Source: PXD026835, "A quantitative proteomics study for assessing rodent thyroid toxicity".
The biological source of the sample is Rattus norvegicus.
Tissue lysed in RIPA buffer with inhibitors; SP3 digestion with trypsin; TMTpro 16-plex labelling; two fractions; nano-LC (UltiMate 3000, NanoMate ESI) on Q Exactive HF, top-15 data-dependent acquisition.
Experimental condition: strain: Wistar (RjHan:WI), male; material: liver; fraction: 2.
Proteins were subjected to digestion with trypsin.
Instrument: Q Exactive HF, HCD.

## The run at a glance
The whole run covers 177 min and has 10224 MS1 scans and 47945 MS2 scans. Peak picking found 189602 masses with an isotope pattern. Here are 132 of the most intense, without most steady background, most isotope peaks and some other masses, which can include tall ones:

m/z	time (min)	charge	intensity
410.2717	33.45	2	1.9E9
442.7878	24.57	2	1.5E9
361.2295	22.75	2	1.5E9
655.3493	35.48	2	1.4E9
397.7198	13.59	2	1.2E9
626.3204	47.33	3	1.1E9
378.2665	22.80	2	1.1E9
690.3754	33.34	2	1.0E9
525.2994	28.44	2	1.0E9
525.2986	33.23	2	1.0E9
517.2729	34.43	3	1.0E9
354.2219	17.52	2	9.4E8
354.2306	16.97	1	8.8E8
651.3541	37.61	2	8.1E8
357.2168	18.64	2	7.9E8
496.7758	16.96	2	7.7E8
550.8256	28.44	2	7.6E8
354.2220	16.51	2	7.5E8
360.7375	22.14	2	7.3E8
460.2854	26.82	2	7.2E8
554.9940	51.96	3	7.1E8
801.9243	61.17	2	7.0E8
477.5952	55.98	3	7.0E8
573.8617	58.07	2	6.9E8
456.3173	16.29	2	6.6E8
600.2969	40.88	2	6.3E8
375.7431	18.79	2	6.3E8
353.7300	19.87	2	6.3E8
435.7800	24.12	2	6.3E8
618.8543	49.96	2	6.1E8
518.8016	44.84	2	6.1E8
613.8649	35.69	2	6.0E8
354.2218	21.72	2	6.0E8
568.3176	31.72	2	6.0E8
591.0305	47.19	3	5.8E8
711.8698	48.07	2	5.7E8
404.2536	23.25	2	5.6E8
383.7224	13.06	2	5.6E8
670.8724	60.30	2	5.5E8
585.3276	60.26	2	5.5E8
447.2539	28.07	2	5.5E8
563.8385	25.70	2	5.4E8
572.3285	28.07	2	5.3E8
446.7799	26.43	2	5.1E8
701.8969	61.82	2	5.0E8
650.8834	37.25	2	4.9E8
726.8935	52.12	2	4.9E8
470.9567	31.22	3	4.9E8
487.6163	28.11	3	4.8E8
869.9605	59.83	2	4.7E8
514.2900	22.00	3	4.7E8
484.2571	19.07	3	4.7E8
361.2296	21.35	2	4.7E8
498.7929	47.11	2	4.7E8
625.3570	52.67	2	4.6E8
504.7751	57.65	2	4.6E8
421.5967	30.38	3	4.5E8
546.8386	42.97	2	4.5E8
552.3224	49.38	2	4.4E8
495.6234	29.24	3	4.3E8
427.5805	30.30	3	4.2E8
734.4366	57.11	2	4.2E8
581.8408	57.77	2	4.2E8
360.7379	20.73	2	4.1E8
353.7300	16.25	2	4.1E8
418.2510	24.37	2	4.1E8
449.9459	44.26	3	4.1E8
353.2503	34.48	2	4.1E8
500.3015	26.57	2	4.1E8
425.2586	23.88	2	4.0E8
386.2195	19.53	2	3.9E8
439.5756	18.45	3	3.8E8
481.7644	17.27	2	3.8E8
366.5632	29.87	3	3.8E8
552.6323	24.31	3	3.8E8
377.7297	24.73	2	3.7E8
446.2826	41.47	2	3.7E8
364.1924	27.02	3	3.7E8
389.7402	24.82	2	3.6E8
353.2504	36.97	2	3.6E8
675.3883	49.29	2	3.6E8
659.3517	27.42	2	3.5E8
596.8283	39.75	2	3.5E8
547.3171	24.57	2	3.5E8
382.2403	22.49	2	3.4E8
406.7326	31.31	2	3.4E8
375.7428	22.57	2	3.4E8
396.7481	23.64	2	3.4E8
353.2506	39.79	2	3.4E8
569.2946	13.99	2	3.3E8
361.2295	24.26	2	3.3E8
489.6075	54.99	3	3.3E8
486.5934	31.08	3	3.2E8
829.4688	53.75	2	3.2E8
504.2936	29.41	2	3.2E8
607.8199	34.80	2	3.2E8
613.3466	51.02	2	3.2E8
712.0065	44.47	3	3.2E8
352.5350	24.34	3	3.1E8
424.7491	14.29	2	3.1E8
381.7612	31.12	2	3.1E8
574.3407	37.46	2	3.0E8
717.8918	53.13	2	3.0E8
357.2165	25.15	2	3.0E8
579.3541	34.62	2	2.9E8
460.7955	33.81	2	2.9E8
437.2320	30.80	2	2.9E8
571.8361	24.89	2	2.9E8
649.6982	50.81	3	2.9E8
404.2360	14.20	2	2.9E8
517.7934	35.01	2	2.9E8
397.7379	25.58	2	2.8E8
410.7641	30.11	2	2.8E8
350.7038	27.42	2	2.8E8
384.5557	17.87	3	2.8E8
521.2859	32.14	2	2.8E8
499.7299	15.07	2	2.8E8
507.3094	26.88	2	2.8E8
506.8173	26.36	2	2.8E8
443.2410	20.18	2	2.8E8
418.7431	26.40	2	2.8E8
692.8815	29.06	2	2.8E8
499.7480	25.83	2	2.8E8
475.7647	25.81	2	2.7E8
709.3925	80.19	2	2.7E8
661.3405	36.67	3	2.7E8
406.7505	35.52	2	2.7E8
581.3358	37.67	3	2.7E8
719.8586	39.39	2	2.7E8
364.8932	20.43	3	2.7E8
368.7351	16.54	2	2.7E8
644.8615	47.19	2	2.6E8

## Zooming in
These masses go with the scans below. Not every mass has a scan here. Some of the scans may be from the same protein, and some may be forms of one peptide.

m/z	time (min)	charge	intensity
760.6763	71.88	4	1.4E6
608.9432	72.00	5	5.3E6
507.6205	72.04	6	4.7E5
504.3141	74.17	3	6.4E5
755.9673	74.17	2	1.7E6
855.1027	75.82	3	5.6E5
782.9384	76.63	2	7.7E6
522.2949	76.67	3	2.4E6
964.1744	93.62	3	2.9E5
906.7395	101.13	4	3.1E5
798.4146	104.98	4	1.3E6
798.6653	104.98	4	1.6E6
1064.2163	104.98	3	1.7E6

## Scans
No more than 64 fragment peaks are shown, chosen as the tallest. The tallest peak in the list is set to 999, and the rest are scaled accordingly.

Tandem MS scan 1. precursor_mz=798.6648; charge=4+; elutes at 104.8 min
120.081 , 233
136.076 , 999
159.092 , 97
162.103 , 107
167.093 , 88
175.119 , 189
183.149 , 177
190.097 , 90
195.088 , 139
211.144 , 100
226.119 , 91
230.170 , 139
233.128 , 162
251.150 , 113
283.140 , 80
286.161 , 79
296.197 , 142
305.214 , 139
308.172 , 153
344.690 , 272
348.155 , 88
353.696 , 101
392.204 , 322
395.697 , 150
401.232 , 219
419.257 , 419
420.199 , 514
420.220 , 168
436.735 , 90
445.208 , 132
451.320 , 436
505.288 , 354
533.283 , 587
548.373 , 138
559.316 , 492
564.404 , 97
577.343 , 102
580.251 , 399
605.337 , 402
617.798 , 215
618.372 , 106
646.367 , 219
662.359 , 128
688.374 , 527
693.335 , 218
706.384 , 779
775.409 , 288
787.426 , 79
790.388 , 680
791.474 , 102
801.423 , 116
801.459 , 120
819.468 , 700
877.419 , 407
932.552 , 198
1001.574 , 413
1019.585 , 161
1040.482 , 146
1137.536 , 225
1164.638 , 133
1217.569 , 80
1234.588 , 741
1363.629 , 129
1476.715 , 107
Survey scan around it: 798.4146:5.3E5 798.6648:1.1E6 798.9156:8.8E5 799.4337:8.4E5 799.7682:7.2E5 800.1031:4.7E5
Labelled peaks: 175.119 is y1; 420.220 is y4; 580.251 is y5; 693.335 is y6; 790.388 is y7; 395.697 is y7++; 877.419 is y8; 1040.482 is y9; 1137.536 is y10; 1234.588 is y11; 617.798 is y11++; 1363.629 is y12; 1476.715 is y13; 419.257 is b1; 605.337 is b2; 706.384 is b3; 819.468 is b4; 932.552 is b5; 1019.585 is b6; 801.423 is b12++; 1217.569 is y11-NH3; 688.374 is b3-H2O; 801.459 is b4-H2O; 1001.574 is b6-H2O; 1164.638 is b7-H2O; 577.343 is a2; 791.474 is a4; 167.093 is int GH-CO; 183.149 is int PL-CO; 195.088 is int GH; 211.144 is int PL; 226.119 is int PGA; 251.150 is int HL; 283.140 is int PGAG; 308.172 is int GHL; 348.155 is int SYP; 420.199 is int PGAGH; 445.208 is int PPYS; 533.283 is int PGAGHL; 136.076 is immonium Y; 159.092 is immonium W; 305.214 is whole tag
Peptide call: [+304.2071]-NWTLLSYPGAGHLIEPPYSPLC[+57.0215]SASR with an M+1 precursor
Estimated confidence: firm, 99%

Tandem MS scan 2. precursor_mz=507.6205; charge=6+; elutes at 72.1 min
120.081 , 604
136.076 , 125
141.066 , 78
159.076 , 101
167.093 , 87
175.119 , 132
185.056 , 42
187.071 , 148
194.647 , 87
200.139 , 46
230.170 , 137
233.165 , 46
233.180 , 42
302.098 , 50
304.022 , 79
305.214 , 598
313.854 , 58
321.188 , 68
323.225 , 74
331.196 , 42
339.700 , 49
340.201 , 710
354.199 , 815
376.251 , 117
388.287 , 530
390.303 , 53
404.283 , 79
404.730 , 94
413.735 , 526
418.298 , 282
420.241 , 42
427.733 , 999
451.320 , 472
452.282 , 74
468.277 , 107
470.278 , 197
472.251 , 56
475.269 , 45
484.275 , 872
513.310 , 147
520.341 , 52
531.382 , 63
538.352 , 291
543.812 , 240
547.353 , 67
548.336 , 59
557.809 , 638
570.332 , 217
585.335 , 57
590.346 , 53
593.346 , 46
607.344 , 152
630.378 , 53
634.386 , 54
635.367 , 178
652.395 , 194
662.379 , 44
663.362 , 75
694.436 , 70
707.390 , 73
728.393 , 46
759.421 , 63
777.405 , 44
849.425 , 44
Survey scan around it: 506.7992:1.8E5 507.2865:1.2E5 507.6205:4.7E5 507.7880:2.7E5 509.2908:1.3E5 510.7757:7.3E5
Labelled peaks: 451.320 is y1; 538.352 is y2; 652.395 is y3; 376.251 is b1; 513.310 is b2; 570.332 is b3; 707.390 is b4; 354.199 is b4++; 427.733 is b5++; 484.275 is b6++; 557.809 is b7++; 607.344 is b8++; 520.341 is y2-H2O; 634.386 is y3-H2O; 635.367 is y3-NH3; 475.269 is b6-H2O++; 159.076 is int GE-CO; 187.071 is int GE; 302.098 is int GED; 547.353 is int K[+304.2071]N; 548.336 is int DK[+304.2071]; 662.379 is int DK[+304.2071]N; 663.362 is int DDK[+304.2071]; 777.405 is int DDK[+304.2071]N; 120.081 is immonium F; 305.214 is whole tag
Peptide call: [+304.2071]-AHGHFLFVVGEDDK[+304.2071]NLNSK[+304.2071] with an M+1 precursor
Estimated confidence: firm, 99%

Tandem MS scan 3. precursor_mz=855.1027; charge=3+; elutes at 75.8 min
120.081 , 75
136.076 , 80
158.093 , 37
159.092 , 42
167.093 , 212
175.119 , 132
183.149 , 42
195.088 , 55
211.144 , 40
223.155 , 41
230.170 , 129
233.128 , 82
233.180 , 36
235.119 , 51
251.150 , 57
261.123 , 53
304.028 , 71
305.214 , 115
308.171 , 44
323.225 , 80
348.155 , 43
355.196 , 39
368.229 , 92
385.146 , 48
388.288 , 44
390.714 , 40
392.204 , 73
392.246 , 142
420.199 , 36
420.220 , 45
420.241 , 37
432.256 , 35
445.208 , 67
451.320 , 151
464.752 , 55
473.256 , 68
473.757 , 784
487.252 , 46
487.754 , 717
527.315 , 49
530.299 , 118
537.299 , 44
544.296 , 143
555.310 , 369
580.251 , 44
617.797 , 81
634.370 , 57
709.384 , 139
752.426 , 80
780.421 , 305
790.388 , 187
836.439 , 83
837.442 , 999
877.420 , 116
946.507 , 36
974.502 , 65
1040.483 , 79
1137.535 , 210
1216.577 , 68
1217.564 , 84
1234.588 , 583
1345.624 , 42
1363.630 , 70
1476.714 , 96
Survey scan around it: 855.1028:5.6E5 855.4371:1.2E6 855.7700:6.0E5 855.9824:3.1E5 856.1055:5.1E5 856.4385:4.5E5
Labelled peaks: 175.119 is y1; 420.220 is y4; 580.251 is y5; 790.388 is y7; 877.420 is y8; 1040.483 is y9; 1137.535 is y10; 1234.588 is y11; 617.797 is y11++; 1363.630 is y12; 1476.714 is y13; 392.246 is b1; 555.310 is b2; 709.384 is b4; 780.421 is b5; 837.442 is b6; 974.502 is b7; 487.754 is b7++; 544.296 is b8++; 158.093 is y1-NH3; 1216.577 is y11-H2O; 1217.564 is y11-NH3; 1345.624 is y12-H2O; 537.299 is b2-H2O; 527.315 is a2; 752.426 is a5; 946.507 is a7; 167.093 is int GH-CO; 183.149 is int PL-CO; 195.088 is int GH; 211.144 is int PL; 223.155 is int HL-CO; 233.128 is int YP-CO; 251.150 is int HL; 261.123 is int YP; 308.171 is int GHL; 348.155 is int PYS; 420.199 is int PGAGH; 445.208 is int PPYS; 136.076 is immonium Y; 305.214 is whole tag
Peptide call: [+304.2071]-SYPGAGHLIEPPYSPLC[+57.0215]SASR
Estimated confidence: firm, 99%

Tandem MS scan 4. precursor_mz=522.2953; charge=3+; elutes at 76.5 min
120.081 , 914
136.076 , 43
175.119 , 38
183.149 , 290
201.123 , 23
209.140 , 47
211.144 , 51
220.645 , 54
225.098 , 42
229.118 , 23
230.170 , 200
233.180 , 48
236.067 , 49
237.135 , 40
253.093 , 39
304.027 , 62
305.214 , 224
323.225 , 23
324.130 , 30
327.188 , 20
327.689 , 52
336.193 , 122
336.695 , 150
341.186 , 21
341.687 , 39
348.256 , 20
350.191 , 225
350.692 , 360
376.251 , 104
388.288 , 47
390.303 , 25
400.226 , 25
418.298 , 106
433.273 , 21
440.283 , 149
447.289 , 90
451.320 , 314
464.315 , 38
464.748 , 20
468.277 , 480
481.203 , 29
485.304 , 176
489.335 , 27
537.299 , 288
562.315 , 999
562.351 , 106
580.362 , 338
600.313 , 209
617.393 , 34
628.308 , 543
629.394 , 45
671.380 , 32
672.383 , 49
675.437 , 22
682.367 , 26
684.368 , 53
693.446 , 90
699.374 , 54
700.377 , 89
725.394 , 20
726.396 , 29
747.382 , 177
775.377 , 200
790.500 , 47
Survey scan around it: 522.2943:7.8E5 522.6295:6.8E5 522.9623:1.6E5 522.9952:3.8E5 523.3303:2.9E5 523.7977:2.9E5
Labelled peaks: 451.320 is y1; 580.362 is y2; 693.446 is y3; 790.500 is y4; 468.277 is b1; 628.308 is b2; 775.377 is b3; 562.351 is y2-H2O; 675.437 is y3-H2O; 440.283 is a1; 600.313 is a2; 747.382 is a3; 183.149 is int PI-CO; 211.144 is int PI; 120.081 is immonium F; 136.076 is immonium Y; 305.214 is whole tag
Peptide call: [+304.2071]-YC[+57.0215]FPIEK[+304.2071]
Estimated confidence: firm, 99%

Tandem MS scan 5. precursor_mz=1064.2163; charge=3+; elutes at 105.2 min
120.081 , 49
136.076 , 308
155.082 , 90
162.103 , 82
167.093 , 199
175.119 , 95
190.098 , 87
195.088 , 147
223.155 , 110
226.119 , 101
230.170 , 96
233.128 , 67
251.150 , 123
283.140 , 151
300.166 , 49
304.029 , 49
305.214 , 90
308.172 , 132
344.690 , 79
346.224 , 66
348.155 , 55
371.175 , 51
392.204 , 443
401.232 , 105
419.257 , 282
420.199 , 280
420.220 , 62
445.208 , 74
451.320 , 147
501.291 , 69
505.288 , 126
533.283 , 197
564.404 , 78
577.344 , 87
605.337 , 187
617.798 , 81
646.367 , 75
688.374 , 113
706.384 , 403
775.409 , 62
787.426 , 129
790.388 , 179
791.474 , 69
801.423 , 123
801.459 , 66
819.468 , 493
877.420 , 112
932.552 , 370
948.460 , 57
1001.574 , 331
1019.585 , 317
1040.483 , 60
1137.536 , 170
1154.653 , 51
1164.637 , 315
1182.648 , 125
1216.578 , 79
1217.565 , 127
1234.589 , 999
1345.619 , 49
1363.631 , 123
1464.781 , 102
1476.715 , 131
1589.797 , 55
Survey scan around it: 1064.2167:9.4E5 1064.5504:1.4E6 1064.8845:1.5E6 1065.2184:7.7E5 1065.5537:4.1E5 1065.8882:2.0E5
Against scan 3, the neutral mass is about 627.34 Da heavier. The peaks in common include scan 3's y7, y8, y9, y10, y11, y11++, y12 and y13. Moved by the same mass, divided by the ion's charge: scan 3's b1 to 1019.585 (b6 here), b2 to 1182.648 (b7 here), b6 to 1464.781 (b11 here), b7++ to 801.423 (b12++ here).
Labelled peaks: 175.119 is y1; 420.220 is y4; 790.388 is y7; 877.420 is y8; 1040.483 is y9; 1137.536 is y10; 1234.589 is y11; 617.798 is y11++; 1363.631 is y12; 1476.715 is y13; 1589.797 is y14; 419.257 is b1; 605.337 is b2; 706.384 is b3; 819.468 is b4; 932.552 is b5; 1019.585 is b6; 1182.648 is b7; 1464.781 is b11; 801.423 is b12++; 1216.578 is y11-H2O; 1217.565 is y11-NH3; 1345.619 is y12-H2O; 688.374 is b3-H2O; 801.459 is b4-H2O; 1001.574 is b6-H2O; 1164.637 is b7-H2O; 577.344 is a2; 791.474 is a4; 1154.653 is a7; 155.082 is int PG; 167.093 is int GH-CO; 195.088 is int GH; 223.155 is int HL-CO; 226.119 is int PGA; 251.150 is int HL; 283.140 is int PGAG; 308.172 is int GHL; 348.155 is int SYP; 371.175 is int PLC[+57.0215]; 420.199 is int PGAGH; 445.208 is int PPYS; 533.283 is int PGAGHL; 136.076 is immonium Y; 305.214 is whole tag
Peptide call: [+304.2071]-NWTLLSYPGAGHLIEPPYSPLC[+57.0215]SASR
Estimated confidence: firm, 99%

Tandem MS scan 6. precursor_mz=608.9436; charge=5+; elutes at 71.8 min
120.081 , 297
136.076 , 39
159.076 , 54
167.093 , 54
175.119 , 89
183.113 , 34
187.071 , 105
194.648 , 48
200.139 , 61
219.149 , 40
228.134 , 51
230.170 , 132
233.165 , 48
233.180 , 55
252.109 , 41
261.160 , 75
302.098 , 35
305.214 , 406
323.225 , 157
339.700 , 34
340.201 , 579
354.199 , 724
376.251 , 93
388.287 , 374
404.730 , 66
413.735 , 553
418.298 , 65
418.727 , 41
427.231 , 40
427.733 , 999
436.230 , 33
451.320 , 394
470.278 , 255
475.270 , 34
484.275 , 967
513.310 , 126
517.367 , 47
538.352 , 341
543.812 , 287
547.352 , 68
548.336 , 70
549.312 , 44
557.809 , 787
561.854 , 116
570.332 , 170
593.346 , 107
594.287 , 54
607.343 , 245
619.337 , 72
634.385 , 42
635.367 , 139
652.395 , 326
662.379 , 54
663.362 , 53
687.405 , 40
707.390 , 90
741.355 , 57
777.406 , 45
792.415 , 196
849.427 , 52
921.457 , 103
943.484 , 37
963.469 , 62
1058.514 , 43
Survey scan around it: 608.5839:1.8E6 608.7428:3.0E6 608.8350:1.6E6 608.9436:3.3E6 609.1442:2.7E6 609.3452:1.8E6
Labelled peaks: 451.320 is y1; 538.352 is y2; 652.395 is y3; 376.251 is b1; 513.310 is b2; 570.332 is b3; 707.390 is b4; 354.199 is b4++; 427.733 is b5++; 484.275 is b6++; 557.809 is b7++; 607.343 is b8++; 634.385 is y3-H2O; 635.367 is y3-NH3; 418.727 is b5-H2O++; 475.270 is b6-H2O++; 159.076 is int GE-CO; 187.071 is int GE; 200.139 is int NL-CO; 228.134 is int NL; 233.165 is int FL-CO; 261.160 is int FL; 302.098 is int GED; 547.352 is int K[+304.2071]N; 548.336 is int DK[+304.2071]; 662.379 is int DK[+304.2071]N; 663.362 is int DDK[+304.2071]; 777.406 is int DDK[+304.2071]N; 120.081 is immonium F; 305.214 is whole tag
Peptide call: [+304.2071]-AHGHFLFVVGEDDK[+304.2071]NLNSK[+304.2071] with an M+1 precursor
Estimated confidence: firm, 99%

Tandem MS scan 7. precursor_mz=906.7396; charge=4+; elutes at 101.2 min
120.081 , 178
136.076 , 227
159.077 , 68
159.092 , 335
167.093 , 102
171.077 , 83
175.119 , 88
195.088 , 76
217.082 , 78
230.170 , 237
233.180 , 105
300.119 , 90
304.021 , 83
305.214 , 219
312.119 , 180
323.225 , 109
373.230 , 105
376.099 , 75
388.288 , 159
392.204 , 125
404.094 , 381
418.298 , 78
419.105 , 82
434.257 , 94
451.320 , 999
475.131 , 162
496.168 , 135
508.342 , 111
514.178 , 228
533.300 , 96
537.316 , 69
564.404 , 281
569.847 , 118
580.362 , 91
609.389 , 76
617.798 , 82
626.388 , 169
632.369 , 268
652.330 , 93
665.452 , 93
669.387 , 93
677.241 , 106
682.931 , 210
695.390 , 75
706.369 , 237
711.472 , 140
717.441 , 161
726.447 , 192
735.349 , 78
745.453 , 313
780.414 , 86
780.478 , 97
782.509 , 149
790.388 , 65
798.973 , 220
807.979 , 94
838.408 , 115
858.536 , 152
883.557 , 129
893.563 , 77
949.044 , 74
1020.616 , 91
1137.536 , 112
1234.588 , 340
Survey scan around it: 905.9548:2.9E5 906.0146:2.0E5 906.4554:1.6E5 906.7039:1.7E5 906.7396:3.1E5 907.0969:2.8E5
Labelled peaks: 175.119 is y1; 790.388 is y7; 1137.536 is y10; 1234.588 is y11; 617.798 is y11++; 569.847 is b4++; 626.388 is b5++; 682.931 is b6++; 726.447 is b7++; 807.979 is b8++; 949.044 is b12++; 1020.616 is b3-NH3; 717.441 is b7-H2O++; 798.973 is b8-H2O++; 136.076 is immonium Y; 159.092 is immonium W; 305.214 is whole tag
Peptide call: [+304.2071]-K[+304.2071]NWTLLSYPGAGHLIEPPYSPLC[+57.0215]SASR with an M+1 precursor
Estimated confidence: good, 90%

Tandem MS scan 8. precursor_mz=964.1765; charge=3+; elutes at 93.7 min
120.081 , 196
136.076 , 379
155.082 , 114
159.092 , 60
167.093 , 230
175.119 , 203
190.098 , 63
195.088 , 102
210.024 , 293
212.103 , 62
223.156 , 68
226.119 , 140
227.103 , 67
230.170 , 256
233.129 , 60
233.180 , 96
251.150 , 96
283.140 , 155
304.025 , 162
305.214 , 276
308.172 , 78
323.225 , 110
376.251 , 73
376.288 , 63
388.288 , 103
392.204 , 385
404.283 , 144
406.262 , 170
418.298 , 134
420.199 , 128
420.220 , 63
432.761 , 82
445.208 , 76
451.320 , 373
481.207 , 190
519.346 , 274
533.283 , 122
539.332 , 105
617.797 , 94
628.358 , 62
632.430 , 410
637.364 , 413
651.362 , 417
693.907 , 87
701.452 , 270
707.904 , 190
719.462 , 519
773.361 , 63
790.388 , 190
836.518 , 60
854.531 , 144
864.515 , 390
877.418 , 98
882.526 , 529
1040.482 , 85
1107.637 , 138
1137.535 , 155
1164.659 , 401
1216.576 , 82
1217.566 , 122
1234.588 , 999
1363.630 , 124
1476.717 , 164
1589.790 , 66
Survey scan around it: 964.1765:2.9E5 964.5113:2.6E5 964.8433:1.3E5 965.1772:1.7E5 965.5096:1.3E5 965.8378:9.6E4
Against scan 5, the neutral mass is about 300.12 Da lighter. Recurring here: that scan's y8, y9, y10, y11, y11++, y12, y13 and y14. Moved by the same mass: that scan's b3 to 406.262 (b1 here), b4 to 519.346 (b2 here), b5 to 632.430 (b3 here), b6 to 719.462 (b4 here), b7 to 882.526 (b5 here).
Labelled peaks: 175.119 is y1; 420.220 is y4; 790.388 is y7; 877.418 is y8; 1040.482 is y9; 1137.535 is y10; 1234.588 is y11; 617.797 is y11++; 1363.630 is y12; 1476.717 is y13; 1589.790 is y14; 406.262 is b1; 519.346 is b2; 632.430 is b3; 719.462 is b4; 882.526 is b5; 1107.637 is b8; 1164.659 is b9; 651.362 is b10++; 707.904 is b11++; 773.361 is y7-NH3; 1216.576 is y11-H2O; 1217.566 is y11-NH3; 701.452 is b4-H2O; 864.515 is b5-H2O; 854.531 is a5; 155.082 is int PG; 167.093 is int GH-CO; 195.088 is int GH; 223.156 is int HL-CO; 226.119 is int PGA; 227.103 is int EP; 251.150 is int HL; 283.140 is int PGAG; 308.172 is int GHL; 420.199 is int PGAGH; 445.208 is int PPYS; 533.283 is int PGAGHL; 136.076 is immonium Y; 305.214 is whole tag
Peptide call: [+304.2071]-TLLSYPGAGHLIEPPYSPLC[+57.0215]SASR
Estimated confidence: firm, 99%

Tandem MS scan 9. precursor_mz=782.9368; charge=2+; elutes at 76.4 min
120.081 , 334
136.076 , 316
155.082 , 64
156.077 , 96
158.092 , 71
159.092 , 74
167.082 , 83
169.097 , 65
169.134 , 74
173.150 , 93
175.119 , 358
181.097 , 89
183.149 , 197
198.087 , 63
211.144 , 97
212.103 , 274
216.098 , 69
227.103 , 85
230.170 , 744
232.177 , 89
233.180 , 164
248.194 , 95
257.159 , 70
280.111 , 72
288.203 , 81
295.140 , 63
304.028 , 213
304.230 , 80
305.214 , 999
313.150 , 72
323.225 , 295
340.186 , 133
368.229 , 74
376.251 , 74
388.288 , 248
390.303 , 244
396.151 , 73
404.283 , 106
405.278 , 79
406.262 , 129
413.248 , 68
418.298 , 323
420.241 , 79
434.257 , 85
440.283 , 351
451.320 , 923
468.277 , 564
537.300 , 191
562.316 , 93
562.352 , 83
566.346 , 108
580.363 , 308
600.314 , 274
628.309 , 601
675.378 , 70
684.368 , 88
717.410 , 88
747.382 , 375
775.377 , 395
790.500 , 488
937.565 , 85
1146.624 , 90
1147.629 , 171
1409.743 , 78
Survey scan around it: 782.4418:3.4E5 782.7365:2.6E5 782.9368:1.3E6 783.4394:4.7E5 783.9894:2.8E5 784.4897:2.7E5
The same neutral mass as scan 4, in a different charge state and at about the same time. The peaks in common include scan 4's b1, b2, b3, y1, y2 and y4.
Labelled peaks: 451.320 is y1; 580.363 is y2; 790.500 is y4; 937.565 is y5; 468.277 is b1; 628.309 is b2; 775.377 is b3; 562.352 is y2-H2O; 440.283 is a1; 600.314 is a2; 747.382 is a3; 183.149 is int PI-CO; 211.144 is int PI; 340.186 is int PIE; 120.081 is immonium F; 136.076 is immonium Y; 305.214 is whole tag
Peptide call: [+304.2071]-YC[+57.0215]FPIEK[+304.2071]
Estimated confidence: firm, 99%

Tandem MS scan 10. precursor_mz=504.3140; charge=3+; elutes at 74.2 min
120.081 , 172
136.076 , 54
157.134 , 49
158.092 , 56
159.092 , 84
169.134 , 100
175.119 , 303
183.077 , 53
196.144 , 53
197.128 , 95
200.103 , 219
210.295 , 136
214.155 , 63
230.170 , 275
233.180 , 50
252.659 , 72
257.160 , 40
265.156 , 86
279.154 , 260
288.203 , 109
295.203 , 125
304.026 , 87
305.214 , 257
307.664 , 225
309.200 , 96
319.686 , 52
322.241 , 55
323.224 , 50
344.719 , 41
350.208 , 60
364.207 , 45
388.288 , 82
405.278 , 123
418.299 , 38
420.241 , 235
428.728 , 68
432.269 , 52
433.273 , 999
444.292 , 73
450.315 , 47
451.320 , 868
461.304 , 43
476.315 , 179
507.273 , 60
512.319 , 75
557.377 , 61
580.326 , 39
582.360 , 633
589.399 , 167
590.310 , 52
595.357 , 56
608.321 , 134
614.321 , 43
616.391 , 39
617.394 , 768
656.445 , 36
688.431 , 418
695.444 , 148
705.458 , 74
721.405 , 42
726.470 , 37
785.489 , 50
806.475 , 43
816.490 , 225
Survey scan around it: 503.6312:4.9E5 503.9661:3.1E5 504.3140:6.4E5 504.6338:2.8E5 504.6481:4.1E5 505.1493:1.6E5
Labelled peaks: 451.320 is y1; 582.360 is y2; 695.444 is y3; 433.273 is b1; 617.394 is b3; 688.431 is b4; 816.490 is b5; 806.475 is y4-NH3; 405.278 is a1; 476.315 is a2; 589.399 is a3; 200.103 is int AQ; 305.214 is whole tag
Peptide call: [+304.2071]-QAIAQLMK[+304.2071]
Estimated confidence: firm, 99%

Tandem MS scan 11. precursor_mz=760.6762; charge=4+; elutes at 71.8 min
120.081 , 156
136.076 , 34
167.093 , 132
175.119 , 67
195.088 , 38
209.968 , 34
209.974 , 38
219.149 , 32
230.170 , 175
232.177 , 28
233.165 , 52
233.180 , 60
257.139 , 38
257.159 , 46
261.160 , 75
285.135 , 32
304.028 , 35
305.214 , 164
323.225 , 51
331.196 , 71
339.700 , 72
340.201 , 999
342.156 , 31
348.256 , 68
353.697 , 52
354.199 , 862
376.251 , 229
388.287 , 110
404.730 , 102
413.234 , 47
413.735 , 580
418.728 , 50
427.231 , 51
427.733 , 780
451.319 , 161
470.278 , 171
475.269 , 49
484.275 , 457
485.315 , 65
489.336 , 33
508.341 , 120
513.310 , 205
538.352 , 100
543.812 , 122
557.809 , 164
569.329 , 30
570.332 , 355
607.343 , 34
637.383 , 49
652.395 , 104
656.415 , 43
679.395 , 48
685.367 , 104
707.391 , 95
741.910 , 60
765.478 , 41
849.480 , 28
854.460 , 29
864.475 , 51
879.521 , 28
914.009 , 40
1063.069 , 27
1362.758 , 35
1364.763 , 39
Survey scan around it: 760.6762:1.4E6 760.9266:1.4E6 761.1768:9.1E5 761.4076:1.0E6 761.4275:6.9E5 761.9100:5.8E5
Labelled peaks: 451.319 is y1; 538.352 is y2; 652.395 is y3; 765.478 is y4; 879.521 is y5; 656.415 is y6++; 864.475 is y10++; 914.009 is y11++; 376.251 is b1; 513.310 is b2; 257.159 is b2++; 570.332 is b3; 707.391 is b4; 354.199 is b4++; 854.460 is b5; 427.733 is b5++; 484.275 is b6++; 557.809 is b7++; 607.343 is b8++; 418.728 is b5-H2O++; 475.269 is b6-H2O++; 348.256 is a1; 485.315 is a2; 679.395 is a4; 167.093 is int HG-CO; 195.088 is int HG; 233.165 is int FL-CO; 257.139 is int HF-CO; 261.160 is int FL; 285.135 is int HF; 342.156 is int GHF; 120.081 is immonium F; 305.214 is whole tag
Peptide call: [+304.2071]-AHGHFLFVVGEDDK[+304.2071]NLNSK[+304.2071]
Estimated confidence: firm, 99%

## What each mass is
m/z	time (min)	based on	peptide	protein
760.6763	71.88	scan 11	[+304.2071]-AHGHFLFVVGEDDK[+304.2071]NLNSK[+304.2071]	Baat
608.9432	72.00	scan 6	[+304.2071]-AHGHFLFVVGEDDK[+304.2071]NLNSK[+304.2071] with an M+1 precursor	Baat
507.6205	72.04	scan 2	[+304.2071]-AHGHFLFVVGEDDK[+304.2071]NLNSK[+304.2071] with an M+1 precursor	Baat
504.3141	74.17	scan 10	[+304.2071]-QAIAQLMK[+304.2071]	Baat
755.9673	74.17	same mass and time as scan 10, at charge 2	[+304.2071]-QAIAQLMK[+304.2071]	Baat
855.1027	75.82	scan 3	[+304.2071]-SYPGAGHLIEPPYSPLC[+57.0215]SASR	Baat
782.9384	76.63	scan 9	[+304.2071]-YC[+57.0215]FPIEK[+304.2071]	Baat
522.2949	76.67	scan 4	[+304.2071]-YC[+57.0215]FPIEK[+304.2071]	Baat
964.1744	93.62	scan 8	[+304.2071]-TLLSYPGAGHLIEPPYSPLC[+57.0215]SASR	Baat
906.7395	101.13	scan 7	[+304.2071]-K[+304.2071]NWTLLSYPGAGHLIEPPYSPLC[+57.0215]SASR with an M+1 precursor	Baat
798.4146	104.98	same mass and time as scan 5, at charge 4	[+304.2071]-NWTLLSYPGAGHLIEPPYSPLC[+57.0215]SASR	Baat
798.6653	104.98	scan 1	[+304.2071]-NWTLLSYPGAGHLIEPPYSPLC[+57.0215]SASR with an M+1 precursor	Baat
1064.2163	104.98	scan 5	[+304.2071]-NWTLLSYPGAGHLIEPPYSPLC[+57.0215]SASR	Baat

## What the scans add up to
- Scans 1, 2, 3, 4, 5, 6, 7, 8, 9, 10 and 11: 7 peptides of Bile acid-CoA:amino acid N-acyltransferase (Baat, Q63276). These scans cover residues 309-334, 339-346 and 350-376 of its 420 residues.